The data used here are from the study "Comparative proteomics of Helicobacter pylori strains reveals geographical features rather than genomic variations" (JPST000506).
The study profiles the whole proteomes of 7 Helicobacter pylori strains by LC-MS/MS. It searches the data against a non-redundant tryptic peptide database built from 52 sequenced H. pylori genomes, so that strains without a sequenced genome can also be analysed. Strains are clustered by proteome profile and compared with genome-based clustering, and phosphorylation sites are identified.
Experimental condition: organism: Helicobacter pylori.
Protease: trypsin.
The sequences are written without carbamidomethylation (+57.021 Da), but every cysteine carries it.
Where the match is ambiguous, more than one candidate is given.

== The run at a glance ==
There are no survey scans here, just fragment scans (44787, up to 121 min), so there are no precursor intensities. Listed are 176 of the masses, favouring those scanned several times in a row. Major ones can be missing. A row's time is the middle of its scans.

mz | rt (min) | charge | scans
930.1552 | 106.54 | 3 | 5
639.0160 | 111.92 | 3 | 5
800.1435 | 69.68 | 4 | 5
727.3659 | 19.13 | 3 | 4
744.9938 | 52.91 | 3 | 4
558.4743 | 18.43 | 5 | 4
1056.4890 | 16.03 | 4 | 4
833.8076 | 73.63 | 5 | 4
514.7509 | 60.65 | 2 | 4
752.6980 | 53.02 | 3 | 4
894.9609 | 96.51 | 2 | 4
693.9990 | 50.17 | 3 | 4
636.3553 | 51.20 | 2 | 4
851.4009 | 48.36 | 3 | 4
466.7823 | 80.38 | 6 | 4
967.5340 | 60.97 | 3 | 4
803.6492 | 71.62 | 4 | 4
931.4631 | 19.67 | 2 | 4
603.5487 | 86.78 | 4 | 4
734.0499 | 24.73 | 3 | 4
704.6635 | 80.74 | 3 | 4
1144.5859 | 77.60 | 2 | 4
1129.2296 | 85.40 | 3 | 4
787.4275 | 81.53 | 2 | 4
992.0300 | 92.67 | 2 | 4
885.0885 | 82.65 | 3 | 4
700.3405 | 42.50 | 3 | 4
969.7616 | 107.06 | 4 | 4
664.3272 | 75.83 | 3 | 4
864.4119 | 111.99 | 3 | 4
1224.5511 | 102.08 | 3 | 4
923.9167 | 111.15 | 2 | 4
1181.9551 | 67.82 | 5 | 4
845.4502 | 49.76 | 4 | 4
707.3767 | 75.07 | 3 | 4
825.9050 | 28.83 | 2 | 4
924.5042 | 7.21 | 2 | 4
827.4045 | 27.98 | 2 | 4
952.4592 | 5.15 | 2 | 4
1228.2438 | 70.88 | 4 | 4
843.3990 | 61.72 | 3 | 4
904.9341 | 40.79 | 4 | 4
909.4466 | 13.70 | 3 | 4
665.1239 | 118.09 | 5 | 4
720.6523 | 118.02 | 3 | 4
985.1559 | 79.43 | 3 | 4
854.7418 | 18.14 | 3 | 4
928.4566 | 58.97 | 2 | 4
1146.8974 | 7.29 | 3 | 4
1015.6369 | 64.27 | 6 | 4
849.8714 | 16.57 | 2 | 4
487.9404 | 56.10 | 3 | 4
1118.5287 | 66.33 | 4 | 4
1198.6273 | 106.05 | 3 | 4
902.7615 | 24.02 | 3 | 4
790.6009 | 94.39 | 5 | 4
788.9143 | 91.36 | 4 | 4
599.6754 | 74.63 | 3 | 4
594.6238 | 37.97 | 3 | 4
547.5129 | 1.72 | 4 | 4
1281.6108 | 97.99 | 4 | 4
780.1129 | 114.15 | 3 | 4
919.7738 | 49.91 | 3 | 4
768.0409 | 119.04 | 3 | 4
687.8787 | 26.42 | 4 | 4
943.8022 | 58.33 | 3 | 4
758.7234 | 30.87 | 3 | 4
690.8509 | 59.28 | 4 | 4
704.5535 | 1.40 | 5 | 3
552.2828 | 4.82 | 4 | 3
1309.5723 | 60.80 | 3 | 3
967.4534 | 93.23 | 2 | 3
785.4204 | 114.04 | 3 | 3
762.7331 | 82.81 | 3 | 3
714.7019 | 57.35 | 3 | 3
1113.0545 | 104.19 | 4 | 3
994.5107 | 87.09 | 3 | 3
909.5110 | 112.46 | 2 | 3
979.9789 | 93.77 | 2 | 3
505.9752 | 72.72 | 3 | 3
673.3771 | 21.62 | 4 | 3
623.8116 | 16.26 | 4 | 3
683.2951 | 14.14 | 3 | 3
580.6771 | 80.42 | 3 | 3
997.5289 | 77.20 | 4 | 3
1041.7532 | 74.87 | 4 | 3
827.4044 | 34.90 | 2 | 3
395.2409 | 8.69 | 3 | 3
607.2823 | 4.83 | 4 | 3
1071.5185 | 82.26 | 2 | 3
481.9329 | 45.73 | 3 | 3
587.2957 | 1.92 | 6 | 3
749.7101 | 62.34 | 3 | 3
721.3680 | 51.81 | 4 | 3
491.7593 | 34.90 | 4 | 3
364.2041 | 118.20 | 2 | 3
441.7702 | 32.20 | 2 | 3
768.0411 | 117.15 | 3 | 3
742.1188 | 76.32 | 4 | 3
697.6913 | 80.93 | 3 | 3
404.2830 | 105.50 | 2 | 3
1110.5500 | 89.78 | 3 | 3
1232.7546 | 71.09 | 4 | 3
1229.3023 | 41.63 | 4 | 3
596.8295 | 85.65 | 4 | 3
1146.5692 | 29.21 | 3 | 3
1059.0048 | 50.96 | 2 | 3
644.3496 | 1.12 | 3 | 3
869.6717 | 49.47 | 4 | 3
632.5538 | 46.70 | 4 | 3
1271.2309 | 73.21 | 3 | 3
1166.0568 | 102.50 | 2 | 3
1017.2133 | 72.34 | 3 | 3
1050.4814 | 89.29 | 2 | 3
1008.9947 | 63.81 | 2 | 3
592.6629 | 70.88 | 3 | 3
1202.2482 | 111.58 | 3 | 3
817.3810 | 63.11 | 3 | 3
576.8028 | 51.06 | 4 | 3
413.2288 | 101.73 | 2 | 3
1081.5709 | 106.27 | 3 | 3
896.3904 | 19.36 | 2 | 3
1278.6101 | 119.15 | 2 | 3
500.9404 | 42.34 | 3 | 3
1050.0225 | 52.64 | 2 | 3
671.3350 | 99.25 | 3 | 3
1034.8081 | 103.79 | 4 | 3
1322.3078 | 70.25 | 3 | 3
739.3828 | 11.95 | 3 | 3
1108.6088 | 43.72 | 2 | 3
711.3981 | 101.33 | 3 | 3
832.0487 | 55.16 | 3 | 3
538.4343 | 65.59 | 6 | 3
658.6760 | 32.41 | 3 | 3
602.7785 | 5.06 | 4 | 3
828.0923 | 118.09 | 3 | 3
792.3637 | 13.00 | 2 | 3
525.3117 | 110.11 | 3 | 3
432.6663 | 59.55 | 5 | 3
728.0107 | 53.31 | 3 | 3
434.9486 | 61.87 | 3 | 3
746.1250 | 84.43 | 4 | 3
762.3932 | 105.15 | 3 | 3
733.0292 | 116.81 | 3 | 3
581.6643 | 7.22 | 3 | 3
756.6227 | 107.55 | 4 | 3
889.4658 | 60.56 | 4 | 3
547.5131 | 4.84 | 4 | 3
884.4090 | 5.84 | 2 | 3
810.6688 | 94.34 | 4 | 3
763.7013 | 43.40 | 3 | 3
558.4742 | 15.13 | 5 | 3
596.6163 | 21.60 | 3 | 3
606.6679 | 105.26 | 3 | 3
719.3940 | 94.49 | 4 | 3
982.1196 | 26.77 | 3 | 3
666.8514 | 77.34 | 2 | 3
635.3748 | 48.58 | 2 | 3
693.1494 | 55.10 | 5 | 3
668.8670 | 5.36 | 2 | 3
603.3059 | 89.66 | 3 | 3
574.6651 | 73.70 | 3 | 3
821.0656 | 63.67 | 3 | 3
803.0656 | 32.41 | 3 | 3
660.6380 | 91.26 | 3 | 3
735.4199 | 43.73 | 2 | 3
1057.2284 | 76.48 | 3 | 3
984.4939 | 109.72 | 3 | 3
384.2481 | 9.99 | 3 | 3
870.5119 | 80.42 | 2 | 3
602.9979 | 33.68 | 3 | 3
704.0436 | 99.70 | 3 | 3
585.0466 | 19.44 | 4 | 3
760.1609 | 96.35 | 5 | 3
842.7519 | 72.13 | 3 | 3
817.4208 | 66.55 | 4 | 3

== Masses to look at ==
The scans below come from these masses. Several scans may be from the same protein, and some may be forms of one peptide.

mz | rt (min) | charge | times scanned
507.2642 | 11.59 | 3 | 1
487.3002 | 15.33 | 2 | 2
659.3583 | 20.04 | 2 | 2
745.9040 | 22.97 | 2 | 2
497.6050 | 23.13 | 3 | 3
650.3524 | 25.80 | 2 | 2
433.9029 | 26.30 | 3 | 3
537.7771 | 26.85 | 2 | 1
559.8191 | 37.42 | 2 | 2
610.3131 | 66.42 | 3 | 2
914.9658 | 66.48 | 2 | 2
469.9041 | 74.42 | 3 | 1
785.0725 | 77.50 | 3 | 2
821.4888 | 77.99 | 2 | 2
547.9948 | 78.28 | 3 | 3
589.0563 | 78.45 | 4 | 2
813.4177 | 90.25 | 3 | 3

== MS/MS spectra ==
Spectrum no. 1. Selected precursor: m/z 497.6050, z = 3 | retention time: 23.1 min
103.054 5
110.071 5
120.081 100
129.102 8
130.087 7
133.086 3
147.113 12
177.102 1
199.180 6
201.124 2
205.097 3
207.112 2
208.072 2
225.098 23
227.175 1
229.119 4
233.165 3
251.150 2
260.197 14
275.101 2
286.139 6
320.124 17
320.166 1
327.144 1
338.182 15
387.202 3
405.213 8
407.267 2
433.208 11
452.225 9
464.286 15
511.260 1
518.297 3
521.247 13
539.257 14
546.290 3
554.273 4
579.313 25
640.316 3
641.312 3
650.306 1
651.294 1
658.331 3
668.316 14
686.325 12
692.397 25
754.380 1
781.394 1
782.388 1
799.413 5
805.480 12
Fragment assignments:
147.113	y1
260.197	y2
407.267	y3
464.286	y4
579.313	y5
692.397	y6
805.480	y7
225.098	b2
338.182	b3
452.225	b4
539.257	b5
686.325	b6
799.413	b7
129.102	y1-H2O
130.087	y1-NH3
521.247	b5-H2O
668.316	b6-H2O
781.394	b7-H2O
782.388	b7-NH3
511.260	a5
658.331	a6
177.102	int GF-CO
199.180	int LI-CO
201.124	int ID-CO
205.097	int GF
227.175	int LI
229.119	int ID
251.150	int HL
286.139	int IDG
320.124	int DGF
433.208	int IDGF
110.071	imm. H
120.081	imm. F
Interpretation: SHLNSFLIDGFIK, 99%

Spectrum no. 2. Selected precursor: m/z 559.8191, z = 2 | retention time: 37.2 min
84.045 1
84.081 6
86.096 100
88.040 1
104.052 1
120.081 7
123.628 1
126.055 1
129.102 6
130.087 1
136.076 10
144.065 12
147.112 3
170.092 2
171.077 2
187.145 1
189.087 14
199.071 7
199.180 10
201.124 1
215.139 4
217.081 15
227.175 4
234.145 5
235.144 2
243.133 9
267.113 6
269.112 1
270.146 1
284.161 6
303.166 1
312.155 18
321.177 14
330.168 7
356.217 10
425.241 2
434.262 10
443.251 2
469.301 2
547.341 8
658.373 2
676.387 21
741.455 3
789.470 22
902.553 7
Fragment assignments:
147.112	y1
234.145	y2
321.177	y3
434.262	y4
547.341	y5
676.387	y6
789.470	y7
902.553	y8
217.081	b2
330.168	b3
443.251	b4
129.102	y1-H2O
130.087	y1-NH3
303.166	y3-H2O
658.373	y6-H2O
199.071	b2-H2O
312.155	b3-H2O
425.241	b4-H2O
88.040	a1
189.087	a2
187.145	int TI-CO
199.180	int II-CO
201.124	int LS
215.139	int TI
227.175	int II
243.133	int IE
356.217	int IIE
469.301	int IIEI
84.045	imm. E-H2O
84.081	imm. K-NH3
86.096	imm. L/I
235.144	y2 13C
Interpretation: DTIIEILSSK, 99%

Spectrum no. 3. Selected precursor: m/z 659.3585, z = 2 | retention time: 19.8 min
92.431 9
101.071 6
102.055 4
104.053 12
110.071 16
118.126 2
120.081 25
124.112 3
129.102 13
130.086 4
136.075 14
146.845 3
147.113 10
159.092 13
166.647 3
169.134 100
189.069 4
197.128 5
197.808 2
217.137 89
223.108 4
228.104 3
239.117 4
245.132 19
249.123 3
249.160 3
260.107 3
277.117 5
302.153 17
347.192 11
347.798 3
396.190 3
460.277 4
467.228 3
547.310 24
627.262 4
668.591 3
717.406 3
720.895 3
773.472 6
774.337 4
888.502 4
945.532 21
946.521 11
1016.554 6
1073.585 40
Fragment assignments:
147.113	y1
347.192	y3
460.277	y4
547.310	y5
773.472	y7
888.502	y8
945.532	y9
1016.554	y10
1073.585	y11
245.132	b2
302.153	b3
129.102	y1-H2O
130.086	y1-NH3
217.137	a2
189.069	int MG
260.107	int MGA
102.055	imm. E
104.053	imm. M
946.521	y9 13C
Interpretation: LMGAGDIISLAEK, 99%

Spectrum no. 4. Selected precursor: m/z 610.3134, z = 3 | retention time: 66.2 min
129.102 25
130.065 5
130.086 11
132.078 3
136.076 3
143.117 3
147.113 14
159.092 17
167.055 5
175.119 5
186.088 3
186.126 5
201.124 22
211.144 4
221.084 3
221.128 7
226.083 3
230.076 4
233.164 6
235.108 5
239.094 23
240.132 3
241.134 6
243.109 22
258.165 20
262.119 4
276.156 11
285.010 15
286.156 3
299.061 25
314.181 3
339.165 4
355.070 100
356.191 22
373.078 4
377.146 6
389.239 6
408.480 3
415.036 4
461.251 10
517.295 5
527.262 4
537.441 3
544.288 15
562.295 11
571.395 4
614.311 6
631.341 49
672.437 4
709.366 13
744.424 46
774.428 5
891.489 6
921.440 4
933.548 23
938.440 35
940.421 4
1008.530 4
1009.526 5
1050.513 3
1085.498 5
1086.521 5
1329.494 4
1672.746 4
Fragment assignments:
147.113	y1
276.156	y2
389.239	y3
517.295	y4
631.341	y5
744.424	y6
891.489	y7
186.126	b2
314.181	b3
461.251	b4
562.295	b5
709.366	b6
938.440	b8
1085.498	b9
129.102	y1-H2O
130.086	y1-NH3
130.065	y2-NH3++
614.311	y5-NH3
544.288	b5-H2O
356.191	int LNQ
377.146	int FND
Interpretation: KGQFTFNDFLNQIEK, 99%

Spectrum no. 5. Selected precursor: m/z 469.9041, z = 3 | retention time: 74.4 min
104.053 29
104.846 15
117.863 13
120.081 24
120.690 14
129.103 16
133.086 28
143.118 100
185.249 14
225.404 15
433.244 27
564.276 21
Fragment assignments:
433.244	y4
564.276	y5
129.103	y1-H2O
143.118	a2
104.053	imm. M
Interpretation: GISDLMNLMSQAK, 60%

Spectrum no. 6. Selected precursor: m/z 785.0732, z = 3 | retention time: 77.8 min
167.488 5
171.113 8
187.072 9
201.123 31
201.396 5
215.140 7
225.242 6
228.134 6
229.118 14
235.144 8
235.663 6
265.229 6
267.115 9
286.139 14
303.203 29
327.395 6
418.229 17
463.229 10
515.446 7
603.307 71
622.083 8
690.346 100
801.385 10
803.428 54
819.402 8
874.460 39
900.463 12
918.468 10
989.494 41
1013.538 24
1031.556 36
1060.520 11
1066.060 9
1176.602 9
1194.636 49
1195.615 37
Fragment assignments:
303.203	y3
418.229	y4
603.307	y6
803.428	y8
874.460	y9
989.494	y10
1060.520	y11
229.118	b2
690.346	b6
819.402	b7
918.468	b8
1031.556	b9
1194.636	b10
801.385	b7-H2O
900.463	b8-H2O
1013.538	b9-H2O
1176.602	b10-H2O
201.123	a2
171.113	int VA
187.072	int AD
228.134	int LN
286.139	int VAD
463.229	int PHEV
Interpretation: EVLNPHEVLYVADALSGQDGVK, 99%

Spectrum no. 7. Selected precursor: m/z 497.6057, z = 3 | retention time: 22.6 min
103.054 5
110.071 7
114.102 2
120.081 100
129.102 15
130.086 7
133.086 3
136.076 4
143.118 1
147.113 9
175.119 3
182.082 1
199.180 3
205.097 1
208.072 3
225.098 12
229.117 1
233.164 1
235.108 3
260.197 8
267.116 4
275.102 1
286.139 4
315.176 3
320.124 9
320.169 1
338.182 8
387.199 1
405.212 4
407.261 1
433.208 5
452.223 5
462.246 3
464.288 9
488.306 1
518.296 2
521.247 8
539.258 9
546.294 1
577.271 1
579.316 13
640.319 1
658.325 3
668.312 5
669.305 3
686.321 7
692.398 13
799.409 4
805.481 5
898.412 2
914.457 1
Same precursor as scan 1. The peaks in common include that scan's b7, y1, y2, y3, y4, y5, y6 and y7.
Fragment assignments:
147.113	y1
260.197	y2
407.261	y3
464.288	y4
579.316	y5
692.398	y6
805.481	y7
225.098	b2
338.182	b3
452.223	b4
539.258	b5
686.321	b6
799.409	b7
129.102	y1-H2O
130.086	y1-NH3
320.169	b3-H2O
521.247	b5-H2O
668.312	b6-H2O
669.305	b6-NH3
658.325	a6
205.097	int GF
229.117	int ID
235.108	int SF
286.139	int IDG
320.124	int DGF
433.208	int IDGF
110.071	imm. H
120.081	imm. F
Interpretation: SHLNSFLIDGFIK, 99%

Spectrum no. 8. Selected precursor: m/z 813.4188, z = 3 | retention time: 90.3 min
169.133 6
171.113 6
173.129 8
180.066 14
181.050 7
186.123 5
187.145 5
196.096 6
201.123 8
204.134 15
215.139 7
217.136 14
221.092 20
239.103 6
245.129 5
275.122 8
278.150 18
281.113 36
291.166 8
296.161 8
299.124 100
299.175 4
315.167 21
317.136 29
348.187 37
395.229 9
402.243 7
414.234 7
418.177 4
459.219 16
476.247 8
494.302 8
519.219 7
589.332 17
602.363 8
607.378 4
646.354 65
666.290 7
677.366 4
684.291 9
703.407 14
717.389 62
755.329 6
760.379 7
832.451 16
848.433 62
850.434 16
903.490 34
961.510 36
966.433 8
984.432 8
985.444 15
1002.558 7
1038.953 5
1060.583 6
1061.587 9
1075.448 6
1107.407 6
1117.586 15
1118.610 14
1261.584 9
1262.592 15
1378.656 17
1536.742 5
Fragment assignments:
204.134	y2
291.166	y3
348.187	y4
476.247	y5
589.332	y6
646.354	y7
717.389	y8
848.433	y9
961.510	y10
1060.583	y11
684.291	b7
755.329	b8
984.432	b10
1378.656	b14
186.123	y2-H2O
459.219	y5-NH3
315.167	y7-NH3++
418.177	b5-H2O
519.219	b6-H2O
666.290	b7-H2O
966.433	b10-H2O
1261.584	b13-H2O
1262.592	b13-NH3
171.113	int GL
173.129	int TV-CO
201.123	int TV
217.136	int LM-CO
245.129	int LM
278.150	int TPP-H2O
296.161	int TPP
299.175	int GLQ
395.229	int PPTV
494.302	int PPTVV
607.378	int PPTVVL
Interpretation: GSSGFTFAQTPPTVVLMAGLQGSGK, 99%

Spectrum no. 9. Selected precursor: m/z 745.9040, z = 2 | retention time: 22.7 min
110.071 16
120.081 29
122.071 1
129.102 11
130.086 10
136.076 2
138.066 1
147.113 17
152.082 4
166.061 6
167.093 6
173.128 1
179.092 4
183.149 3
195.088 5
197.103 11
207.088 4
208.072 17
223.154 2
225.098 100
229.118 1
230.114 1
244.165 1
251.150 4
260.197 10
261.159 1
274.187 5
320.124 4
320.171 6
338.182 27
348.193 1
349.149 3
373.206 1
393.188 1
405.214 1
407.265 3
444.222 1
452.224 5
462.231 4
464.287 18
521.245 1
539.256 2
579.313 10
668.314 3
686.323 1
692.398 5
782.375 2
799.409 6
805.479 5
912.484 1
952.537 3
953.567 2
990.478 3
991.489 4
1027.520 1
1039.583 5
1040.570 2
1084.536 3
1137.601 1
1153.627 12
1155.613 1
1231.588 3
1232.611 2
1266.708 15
Same neutral mass as scan 1, in a different charge state and at about the same time. Shared peaks include scan 1's b7, y1, y2, y3, y4, y5, y6 and y7.
Fragment assignments:
147.113	y1
260.197	y2
407.265	y3
464.287	y4
579.313	y5
692.398	y6
805.479	y7
1039.583	y9
1153.627	y10
1266.708	y11
225.098	b2
338.182	b3
452.224	b4
539.256	b5
686.323	b6
799.409	b7
1027.520	b9
1084.536	b10
129.102	y1-H2O
130.086	y1-NH3
207.088	b2-H2O
320.171	b3-H2O
521.245	b5-H2O
668.314	b6-H2O
782.375	b7-NH3
197.103	a2
223.154	int HL-CO
229.118	int ID
251.150	int HL
261.159	int FL
320.124	int DGF
348.193	int SFL
349.149	int NSF
462.231	int LNSF
110.071	imm. H
120.081	imm. F
1040.570	y9 13C
Interpretation: SHLNSFLIDGFIK, 99%

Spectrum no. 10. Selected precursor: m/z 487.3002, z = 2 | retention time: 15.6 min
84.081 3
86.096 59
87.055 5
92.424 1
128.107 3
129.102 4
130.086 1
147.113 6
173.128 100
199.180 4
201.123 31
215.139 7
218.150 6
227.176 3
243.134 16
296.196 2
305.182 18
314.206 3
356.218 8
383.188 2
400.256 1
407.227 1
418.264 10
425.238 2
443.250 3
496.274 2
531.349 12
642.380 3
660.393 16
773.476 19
Fragment assignments:
147.113	y1
218.150	y2
305.182	y3
418.264	y4
531.349	y5
660.393	y6
773.476	y7
201.123	b2
314.206	b3
443.250	b4
129.102	y1-H2O
130.086	y1-NH3
400.256	y4-H2O
642.380	y6-H2O
296.196	b3-H2O
425.238	b4-H2O
173.128	a2
199.180	int LL-CO
215.139	int LE-CO
227.176	int LL
243.134	int LE
356.218	int LLE
84.081	imm. K-NH3
86.096	imm. L/I
Interpretation: SLLEILSAK, 99%

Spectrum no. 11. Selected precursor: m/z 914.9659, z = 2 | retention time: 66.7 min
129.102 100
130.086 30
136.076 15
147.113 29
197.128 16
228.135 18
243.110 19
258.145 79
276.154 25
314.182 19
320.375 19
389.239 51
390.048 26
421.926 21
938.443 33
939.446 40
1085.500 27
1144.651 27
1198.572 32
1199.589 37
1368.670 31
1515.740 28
Same neutral mass as scan 4, at another charge. The peaks in common include scan 4's b3, b8, b9, y1, y2 and y3.
Fragment assignments:
147.113	y1
276.154	y2
389.239	y3
1368.670	y11
1515.740	y12
314.182	b3
938.443	b8
1085.500	b9
1198.572	b10
129.102	y1-H2O
130.086	y1-NH3
258.145	y2-H2O
228.135	int LN
243.110	int NQ
1199.589	b10 13C
Interpretation: KGQFTFNDFLNQIEK, 99%

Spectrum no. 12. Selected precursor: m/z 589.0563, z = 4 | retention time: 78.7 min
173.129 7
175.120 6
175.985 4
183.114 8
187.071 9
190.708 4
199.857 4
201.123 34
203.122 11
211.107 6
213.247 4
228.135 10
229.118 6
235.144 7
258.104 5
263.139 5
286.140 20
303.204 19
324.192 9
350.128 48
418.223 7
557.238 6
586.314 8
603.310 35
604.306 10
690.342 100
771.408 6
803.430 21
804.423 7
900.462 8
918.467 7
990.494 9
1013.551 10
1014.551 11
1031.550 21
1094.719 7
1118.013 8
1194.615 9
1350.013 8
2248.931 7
The same neutral mass as scan 6, in a different charge state. Shared peaks include scan 6's b2, b8, b9, b10, y3, y4, y6 and y8.
Fragment assignments:
303.204	y3
418.223	y4
603.310	y6
803.430	y8
229.118	b2
918.467	b8
1031.550	b9
1194.615	b10
211.107	b2-H2O
324.192	b3-H2O
900.462	b8-H2O
1013.551	b9-H2O
201.123	a2
187.071	int AD
228.135	int LN
235.144	int YV-CO
258.104	int ADA
263.139	int YV
286.140	int VAD
604.306	y6 13C
804.423	y8 13C
1014.551	b9-H2O 13C
Interpretation: EVLNPHEVLYVADALSGQDGVK, 90%

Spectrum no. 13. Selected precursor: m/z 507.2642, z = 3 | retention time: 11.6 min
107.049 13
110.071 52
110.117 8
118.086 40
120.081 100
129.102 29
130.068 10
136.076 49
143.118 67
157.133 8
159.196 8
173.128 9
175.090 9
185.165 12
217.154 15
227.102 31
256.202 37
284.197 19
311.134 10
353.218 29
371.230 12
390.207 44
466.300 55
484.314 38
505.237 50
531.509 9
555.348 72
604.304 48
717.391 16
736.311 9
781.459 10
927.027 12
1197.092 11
Fragment assignments:
390.207	y4
505.237	y5
604.304	y6
717.391	y7
311.134	b3-H2O
120.081	imm. F
Interpretation: EAQFDVLLVDSAGR, 45%; or EAQFDVLIVDSAGR, 45%
The sequence fits with Ile and with Leu.

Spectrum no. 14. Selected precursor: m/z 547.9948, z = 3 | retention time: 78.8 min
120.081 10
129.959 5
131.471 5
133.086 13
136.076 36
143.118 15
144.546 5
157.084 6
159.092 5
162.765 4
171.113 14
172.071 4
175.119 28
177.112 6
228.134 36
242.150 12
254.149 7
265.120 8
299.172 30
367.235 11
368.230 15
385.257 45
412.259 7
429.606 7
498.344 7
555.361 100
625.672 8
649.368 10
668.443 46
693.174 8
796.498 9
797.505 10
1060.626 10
Fragment assignments:
175.119	y1
385.257	y3
498.344	y4
555.361	y5
668.443	y6
796.498	y7
1060.626	y9
228.134	b3
299.172	b4
412.259	b5
368.230	y3-NH3
143.118	int GI-CO
171.113	int GI
242.150	int QL
265.120	int TY
136.076	imm. Y
Interpretation: GGIALGITYQLGLPLR, 99%

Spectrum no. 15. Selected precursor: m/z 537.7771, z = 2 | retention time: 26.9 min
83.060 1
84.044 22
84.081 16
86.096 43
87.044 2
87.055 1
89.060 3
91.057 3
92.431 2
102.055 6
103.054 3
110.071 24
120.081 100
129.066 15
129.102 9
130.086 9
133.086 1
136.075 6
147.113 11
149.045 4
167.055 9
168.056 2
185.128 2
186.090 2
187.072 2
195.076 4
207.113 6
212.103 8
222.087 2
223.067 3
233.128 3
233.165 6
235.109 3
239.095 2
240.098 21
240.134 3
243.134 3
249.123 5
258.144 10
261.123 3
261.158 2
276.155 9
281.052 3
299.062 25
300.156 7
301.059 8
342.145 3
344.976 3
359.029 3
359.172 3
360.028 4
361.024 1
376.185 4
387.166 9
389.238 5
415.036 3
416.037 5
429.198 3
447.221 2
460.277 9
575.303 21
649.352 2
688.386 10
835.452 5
Fragment assignments:
147.113	y1
276.155	y2
389.238	y3
460.277	y4
575.303	y5
688.386	y6
835.452	y7
240.098	b2
387.166	b3
129.102	y1-H2O
130.086	y1-NH3
258.144	y2-H2O
222.087	b2-H2O
84.044	a1
212.103	a2
359.172	a3
185.128	int AL
187.072	int DA
233.165	int FL-CO
243.134	int LE
261.158	int FL
300.156	int LDA
376.185	int FLD
429.198	int DALE
447.221	int FLDA
84.081	imm. K-NH3
86.096	imm. L/I
102.055	imm. E
120.081	imm. F
Interpretation: [-17.0265]-QQFLDALEK, 99%

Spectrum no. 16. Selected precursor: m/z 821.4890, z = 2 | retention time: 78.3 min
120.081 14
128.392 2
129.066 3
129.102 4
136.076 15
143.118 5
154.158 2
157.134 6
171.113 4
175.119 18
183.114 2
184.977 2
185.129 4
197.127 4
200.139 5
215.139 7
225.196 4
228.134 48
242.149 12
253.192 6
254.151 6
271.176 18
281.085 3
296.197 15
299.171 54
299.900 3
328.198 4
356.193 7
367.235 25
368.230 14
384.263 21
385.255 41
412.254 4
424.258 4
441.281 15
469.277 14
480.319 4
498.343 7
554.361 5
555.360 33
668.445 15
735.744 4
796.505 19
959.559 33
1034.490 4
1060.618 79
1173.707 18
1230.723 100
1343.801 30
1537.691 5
Same neutral mass as scan 14, in a different charge state. The peaks in common include scan 14's b5, y1, y3, y4, y5, y6, y7 and y9.
Fragment assignments:
175.119	y1
385.255	y3
498.343	y4
555.360	y5
668.445	y6
796.505	y7
959.559	y8
1060.618	y9
1173.707	y10
1230.723	y11
1343.801	y12
228.134	b3
299.171	b4
412.254	b5
469.277	b6
271.176	y2-NH3
368.230	y3-NH3
200.139	a3
384.263	a5
441.281	a6
143.118	int GI-CO
157.134	int IA-CO
171.113	int GI
185.129	int IA
197.127	int IT-H2O
215.139	int IT
242.149	int QL
136.076	imm. Y
Interpretation: GGIALGITYQLGLPLR, 99%

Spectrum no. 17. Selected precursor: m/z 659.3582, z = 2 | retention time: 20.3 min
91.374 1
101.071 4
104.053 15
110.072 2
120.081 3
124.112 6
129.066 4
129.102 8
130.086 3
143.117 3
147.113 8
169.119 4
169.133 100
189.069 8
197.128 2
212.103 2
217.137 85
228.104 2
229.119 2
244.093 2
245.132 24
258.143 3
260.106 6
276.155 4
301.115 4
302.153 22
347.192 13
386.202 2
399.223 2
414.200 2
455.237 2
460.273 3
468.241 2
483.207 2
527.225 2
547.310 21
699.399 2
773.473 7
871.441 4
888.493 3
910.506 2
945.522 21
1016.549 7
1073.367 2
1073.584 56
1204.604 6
Same precursor as scan 3. The peaks in common include that scan's y3, y4, y5, y7, y8, y9, y10 and y11.
Fragment assignments:
147.113	y1
276.155	y2
347.192	y3
460.273	y4
547.310	y5
773.473	y7
888.493	y8
945.522	y9
1016.549	y10
1073.584	y11
245.132	b2
302.153	b3
129.102	y1-H2O
130.086	y1-NH3
258.143	y2-H2O
527.225	b6-H2O
217.137	a2
101.071	int GA-CO
129.066	int GA
189.069	int MG
229.119	int DI
244.093	int AGD
260.106	int MGA
301.115	int GAGD
399.223	int GDII
104.053	imm. M
Interpretation: LMGAGDIISLAEK, 99%

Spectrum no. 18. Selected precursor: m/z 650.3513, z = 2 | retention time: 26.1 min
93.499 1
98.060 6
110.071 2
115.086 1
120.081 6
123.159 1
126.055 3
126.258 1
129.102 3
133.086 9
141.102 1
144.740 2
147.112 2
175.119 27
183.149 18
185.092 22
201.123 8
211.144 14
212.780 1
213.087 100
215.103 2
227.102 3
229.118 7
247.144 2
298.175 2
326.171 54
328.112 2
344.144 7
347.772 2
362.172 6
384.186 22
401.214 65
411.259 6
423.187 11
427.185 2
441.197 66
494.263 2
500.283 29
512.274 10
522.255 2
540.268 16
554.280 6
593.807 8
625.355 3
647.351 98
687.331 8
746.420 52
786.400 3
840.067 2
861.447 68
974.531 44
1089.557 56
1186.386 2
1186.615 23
Fragment assignments:
175.119	y1
401.214	y3
500.283	y4
647.351	y5
746.420	y6
861.447	y7
974.531	y8
1089.557	y9
1186.615	y10
593.807	y10++
211.144	b2
326.171	b3
554.280	b5
384.186	y3-NH3
183.149	a2
298.175	a3
185.092	int PD-CO
201.123	int DL-CO
213.087	int PD
215.103	int DV
227.102	int PE
229.118	int DL
247.144	int VF
344.144	int DLD
362.172	int DVF
441.197	int PDLD
540.268	int PDLDV
687.331	int PDLDVF
120.081	imm. F
Interpretation: IPDLDVFVPER, 99%

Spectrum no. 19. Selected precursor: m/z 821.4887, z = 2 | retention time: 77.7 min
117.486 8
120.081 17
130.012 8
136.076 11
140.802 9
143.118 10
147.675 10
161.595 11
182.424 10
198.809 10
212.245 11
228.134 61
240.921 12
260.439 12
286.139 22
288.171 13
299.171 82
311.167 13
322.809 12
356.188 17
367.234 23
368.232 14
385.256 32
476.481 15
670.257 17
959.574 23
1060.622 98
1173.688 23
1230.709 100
The same neutral mass as scan 14, in a different charge state. The peaks in common include scan 14's b3, b4, y3 and y9.
Fragment assignments:
385.256	y3
959.574	y8
1060.622	y9
1173.688	y10
1230.709	y11
228.134	b3
299.171	b4
368.232	y3-NH3
136.076	imm. Y
Interpretation: GGIALGITYQLGLPLR, 90%

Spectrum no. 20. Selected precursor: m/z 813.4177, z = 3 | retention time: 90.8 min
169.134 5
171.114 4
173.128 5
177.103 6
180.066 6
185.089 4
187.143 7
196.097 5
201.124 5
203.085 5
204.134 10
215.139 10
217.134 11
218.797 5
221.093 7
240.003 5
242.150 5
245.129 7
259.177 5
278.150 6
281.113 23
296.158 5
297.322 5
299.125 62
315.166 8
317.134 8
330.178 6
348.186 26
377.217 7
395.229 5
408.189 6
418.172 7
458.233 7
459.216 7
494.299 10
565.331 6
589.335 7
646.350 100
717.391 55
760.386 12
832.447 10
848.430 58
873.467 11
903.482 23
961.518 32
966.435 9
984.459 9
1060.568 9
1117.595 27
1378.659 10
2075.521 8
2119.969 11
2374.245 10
Same precursor as scan 8. Recurring here: scan 8's y2, y4, y6, y7, y8, y9, y10 and y11.
Fragment assignments:
204.134	y2
348.186	y4
589.335	y6
646.350	y7
717.391	y8
848.430	y9
961.518	y10
1060.568	y11
984.459	b10
1378.659	b14
330.178	y4-H2O
458.233	y5-H2O
459.216	y5-NH3
315.166	y7-NH3++
418.172	b5-H2O
966.435	b10-H2O
171.114	int GL
173.128	int TV-CO
201.124	int TV
203.085	int MA
217.134	int LM-CO
242.150	int LQ
245.129	int LM
278.150	int TPP-H2O
296.158	int TPP
395.229	int PPTV
494.299	int PPTVV
Interpretation: GSSGFTFAQTPPTVVLMAGLQGSGK, 90%

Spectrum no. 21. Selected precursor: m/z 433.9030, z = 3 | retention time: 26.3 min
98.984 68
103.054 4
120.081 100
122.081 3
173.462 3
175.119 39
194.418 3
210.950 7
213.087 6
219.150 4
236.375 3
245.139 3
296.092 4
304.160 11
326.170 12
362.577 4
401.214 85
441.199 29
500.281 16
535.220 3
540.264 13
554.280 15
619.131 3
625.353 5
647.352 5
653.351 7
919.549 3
Same neutral mass as scan 18, in a different charge state and at about the same time. Shared peaks include scan 18's b3, b5, y1, y3, y4 and y5.
Fragment assignments:
175.119	y1
304.160	y2
401.214	y3
500.281	y4
647.352	y5
326.170	b3
554.280	b5
653.351	b6
625.353	a6
213.087	int PD
441.199	int PDLD
540.264	int PDLDV
120.081	imm. F
Interpretation: IPDLDVFVPER, 99%

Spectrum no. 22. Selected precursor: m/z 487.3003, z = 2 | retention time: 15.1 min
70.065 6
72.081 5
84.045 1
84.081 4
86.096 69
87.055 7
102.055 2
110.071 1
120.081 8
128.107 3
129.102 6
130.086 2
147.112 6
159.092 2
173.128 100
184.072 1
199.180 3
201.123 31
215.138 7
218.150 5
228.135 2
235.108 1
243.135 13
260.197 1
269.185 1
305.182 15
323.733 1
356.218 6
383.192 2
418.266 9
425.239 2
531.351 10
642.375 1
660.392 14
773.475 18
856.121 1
The same precursor as scan 10. Shared peaks include that scan's b2, y1, y2, y3, y4, y5, y6 and y7.
Fragment assignments:
147.112	y1
218.150	y2
305.182	y3
418.266	y4
531.351	y5
660.392	y6
773.475	y7
201.123	b2
129.102	y1-H2O
130.086	y1-NH3
425.239	b4-H2O
173.128	a2
215.138	int LE-CO
243.135	int LE
356.218	int LLE
84.045	imm. E-H2O
84.081	imm. K-NH3
86.096	imm. L/I
102.055	imm. E
Interpretation: SLLEILSAK, 99%

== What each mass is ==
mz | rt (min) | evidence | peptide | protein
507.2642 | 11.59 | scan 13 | EAQFDVLLVDSAGR (I or L uncertain) | ffh
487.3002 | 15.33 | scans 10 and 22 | SLLEILSAK | ffh
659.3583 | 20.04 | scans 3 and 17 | LMGAGDIISLAEK | ffh
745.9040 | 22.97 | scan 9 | SHLNSFLIDGFIK | fliL
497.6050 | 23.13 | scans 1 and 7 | SHLNSFLIDGFIK | fliL
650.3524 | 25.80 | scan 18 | IPDLDVFVPER | a variant or close relative of ffh
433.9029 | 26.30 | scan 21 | IPDLDVFVPER | a variant or close relative of ffh
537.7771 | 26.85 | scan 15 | [-17.0265]-QQFLDALEK | ffh
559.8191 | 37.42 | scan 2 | DTIIEILSSK | fliL
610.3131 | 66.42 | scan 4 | KGQFTFNDFLNQIEK | ffh
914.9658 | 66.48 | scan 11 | KGQFTFNDFLNQIEK | ffh
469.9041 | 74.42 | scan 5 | GISDLMNLMSQAK (uncertain) | ffh, if the peptide is right
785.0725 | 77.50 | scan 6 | EVLNPHEVLYVADALSGQDGVK | ffh
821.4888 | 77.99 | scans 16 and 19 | GGIALGITYQLGLPLR | ffh
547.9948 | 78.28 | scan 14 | GGIALGITYQLGLPLR | ffh
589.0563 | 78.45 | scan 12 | EVLNPHEVLYVADALSGQDGVK | ffh
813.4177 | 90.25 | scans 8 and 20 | GSSGFTFAQTPPTVVLMAGLQGSGK | ffh

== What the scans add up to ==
- Scans 1, 2, 7 and 9: 2 peptides of Flagellar protein FliL (fliL, A0AB37V1A8). These scans cover residues 132-141 and 161-173 of its 183 residues.
- Scans 3, 4, 6, 8, 10, 11, 12, 13, 14, 15, 16, 17, 18, 19, 20, 21 and 22: 9 peptides of Signal recognition particle protein (ffh, Q9ZK62) or of its close relatives. Scan 5 may belong here too.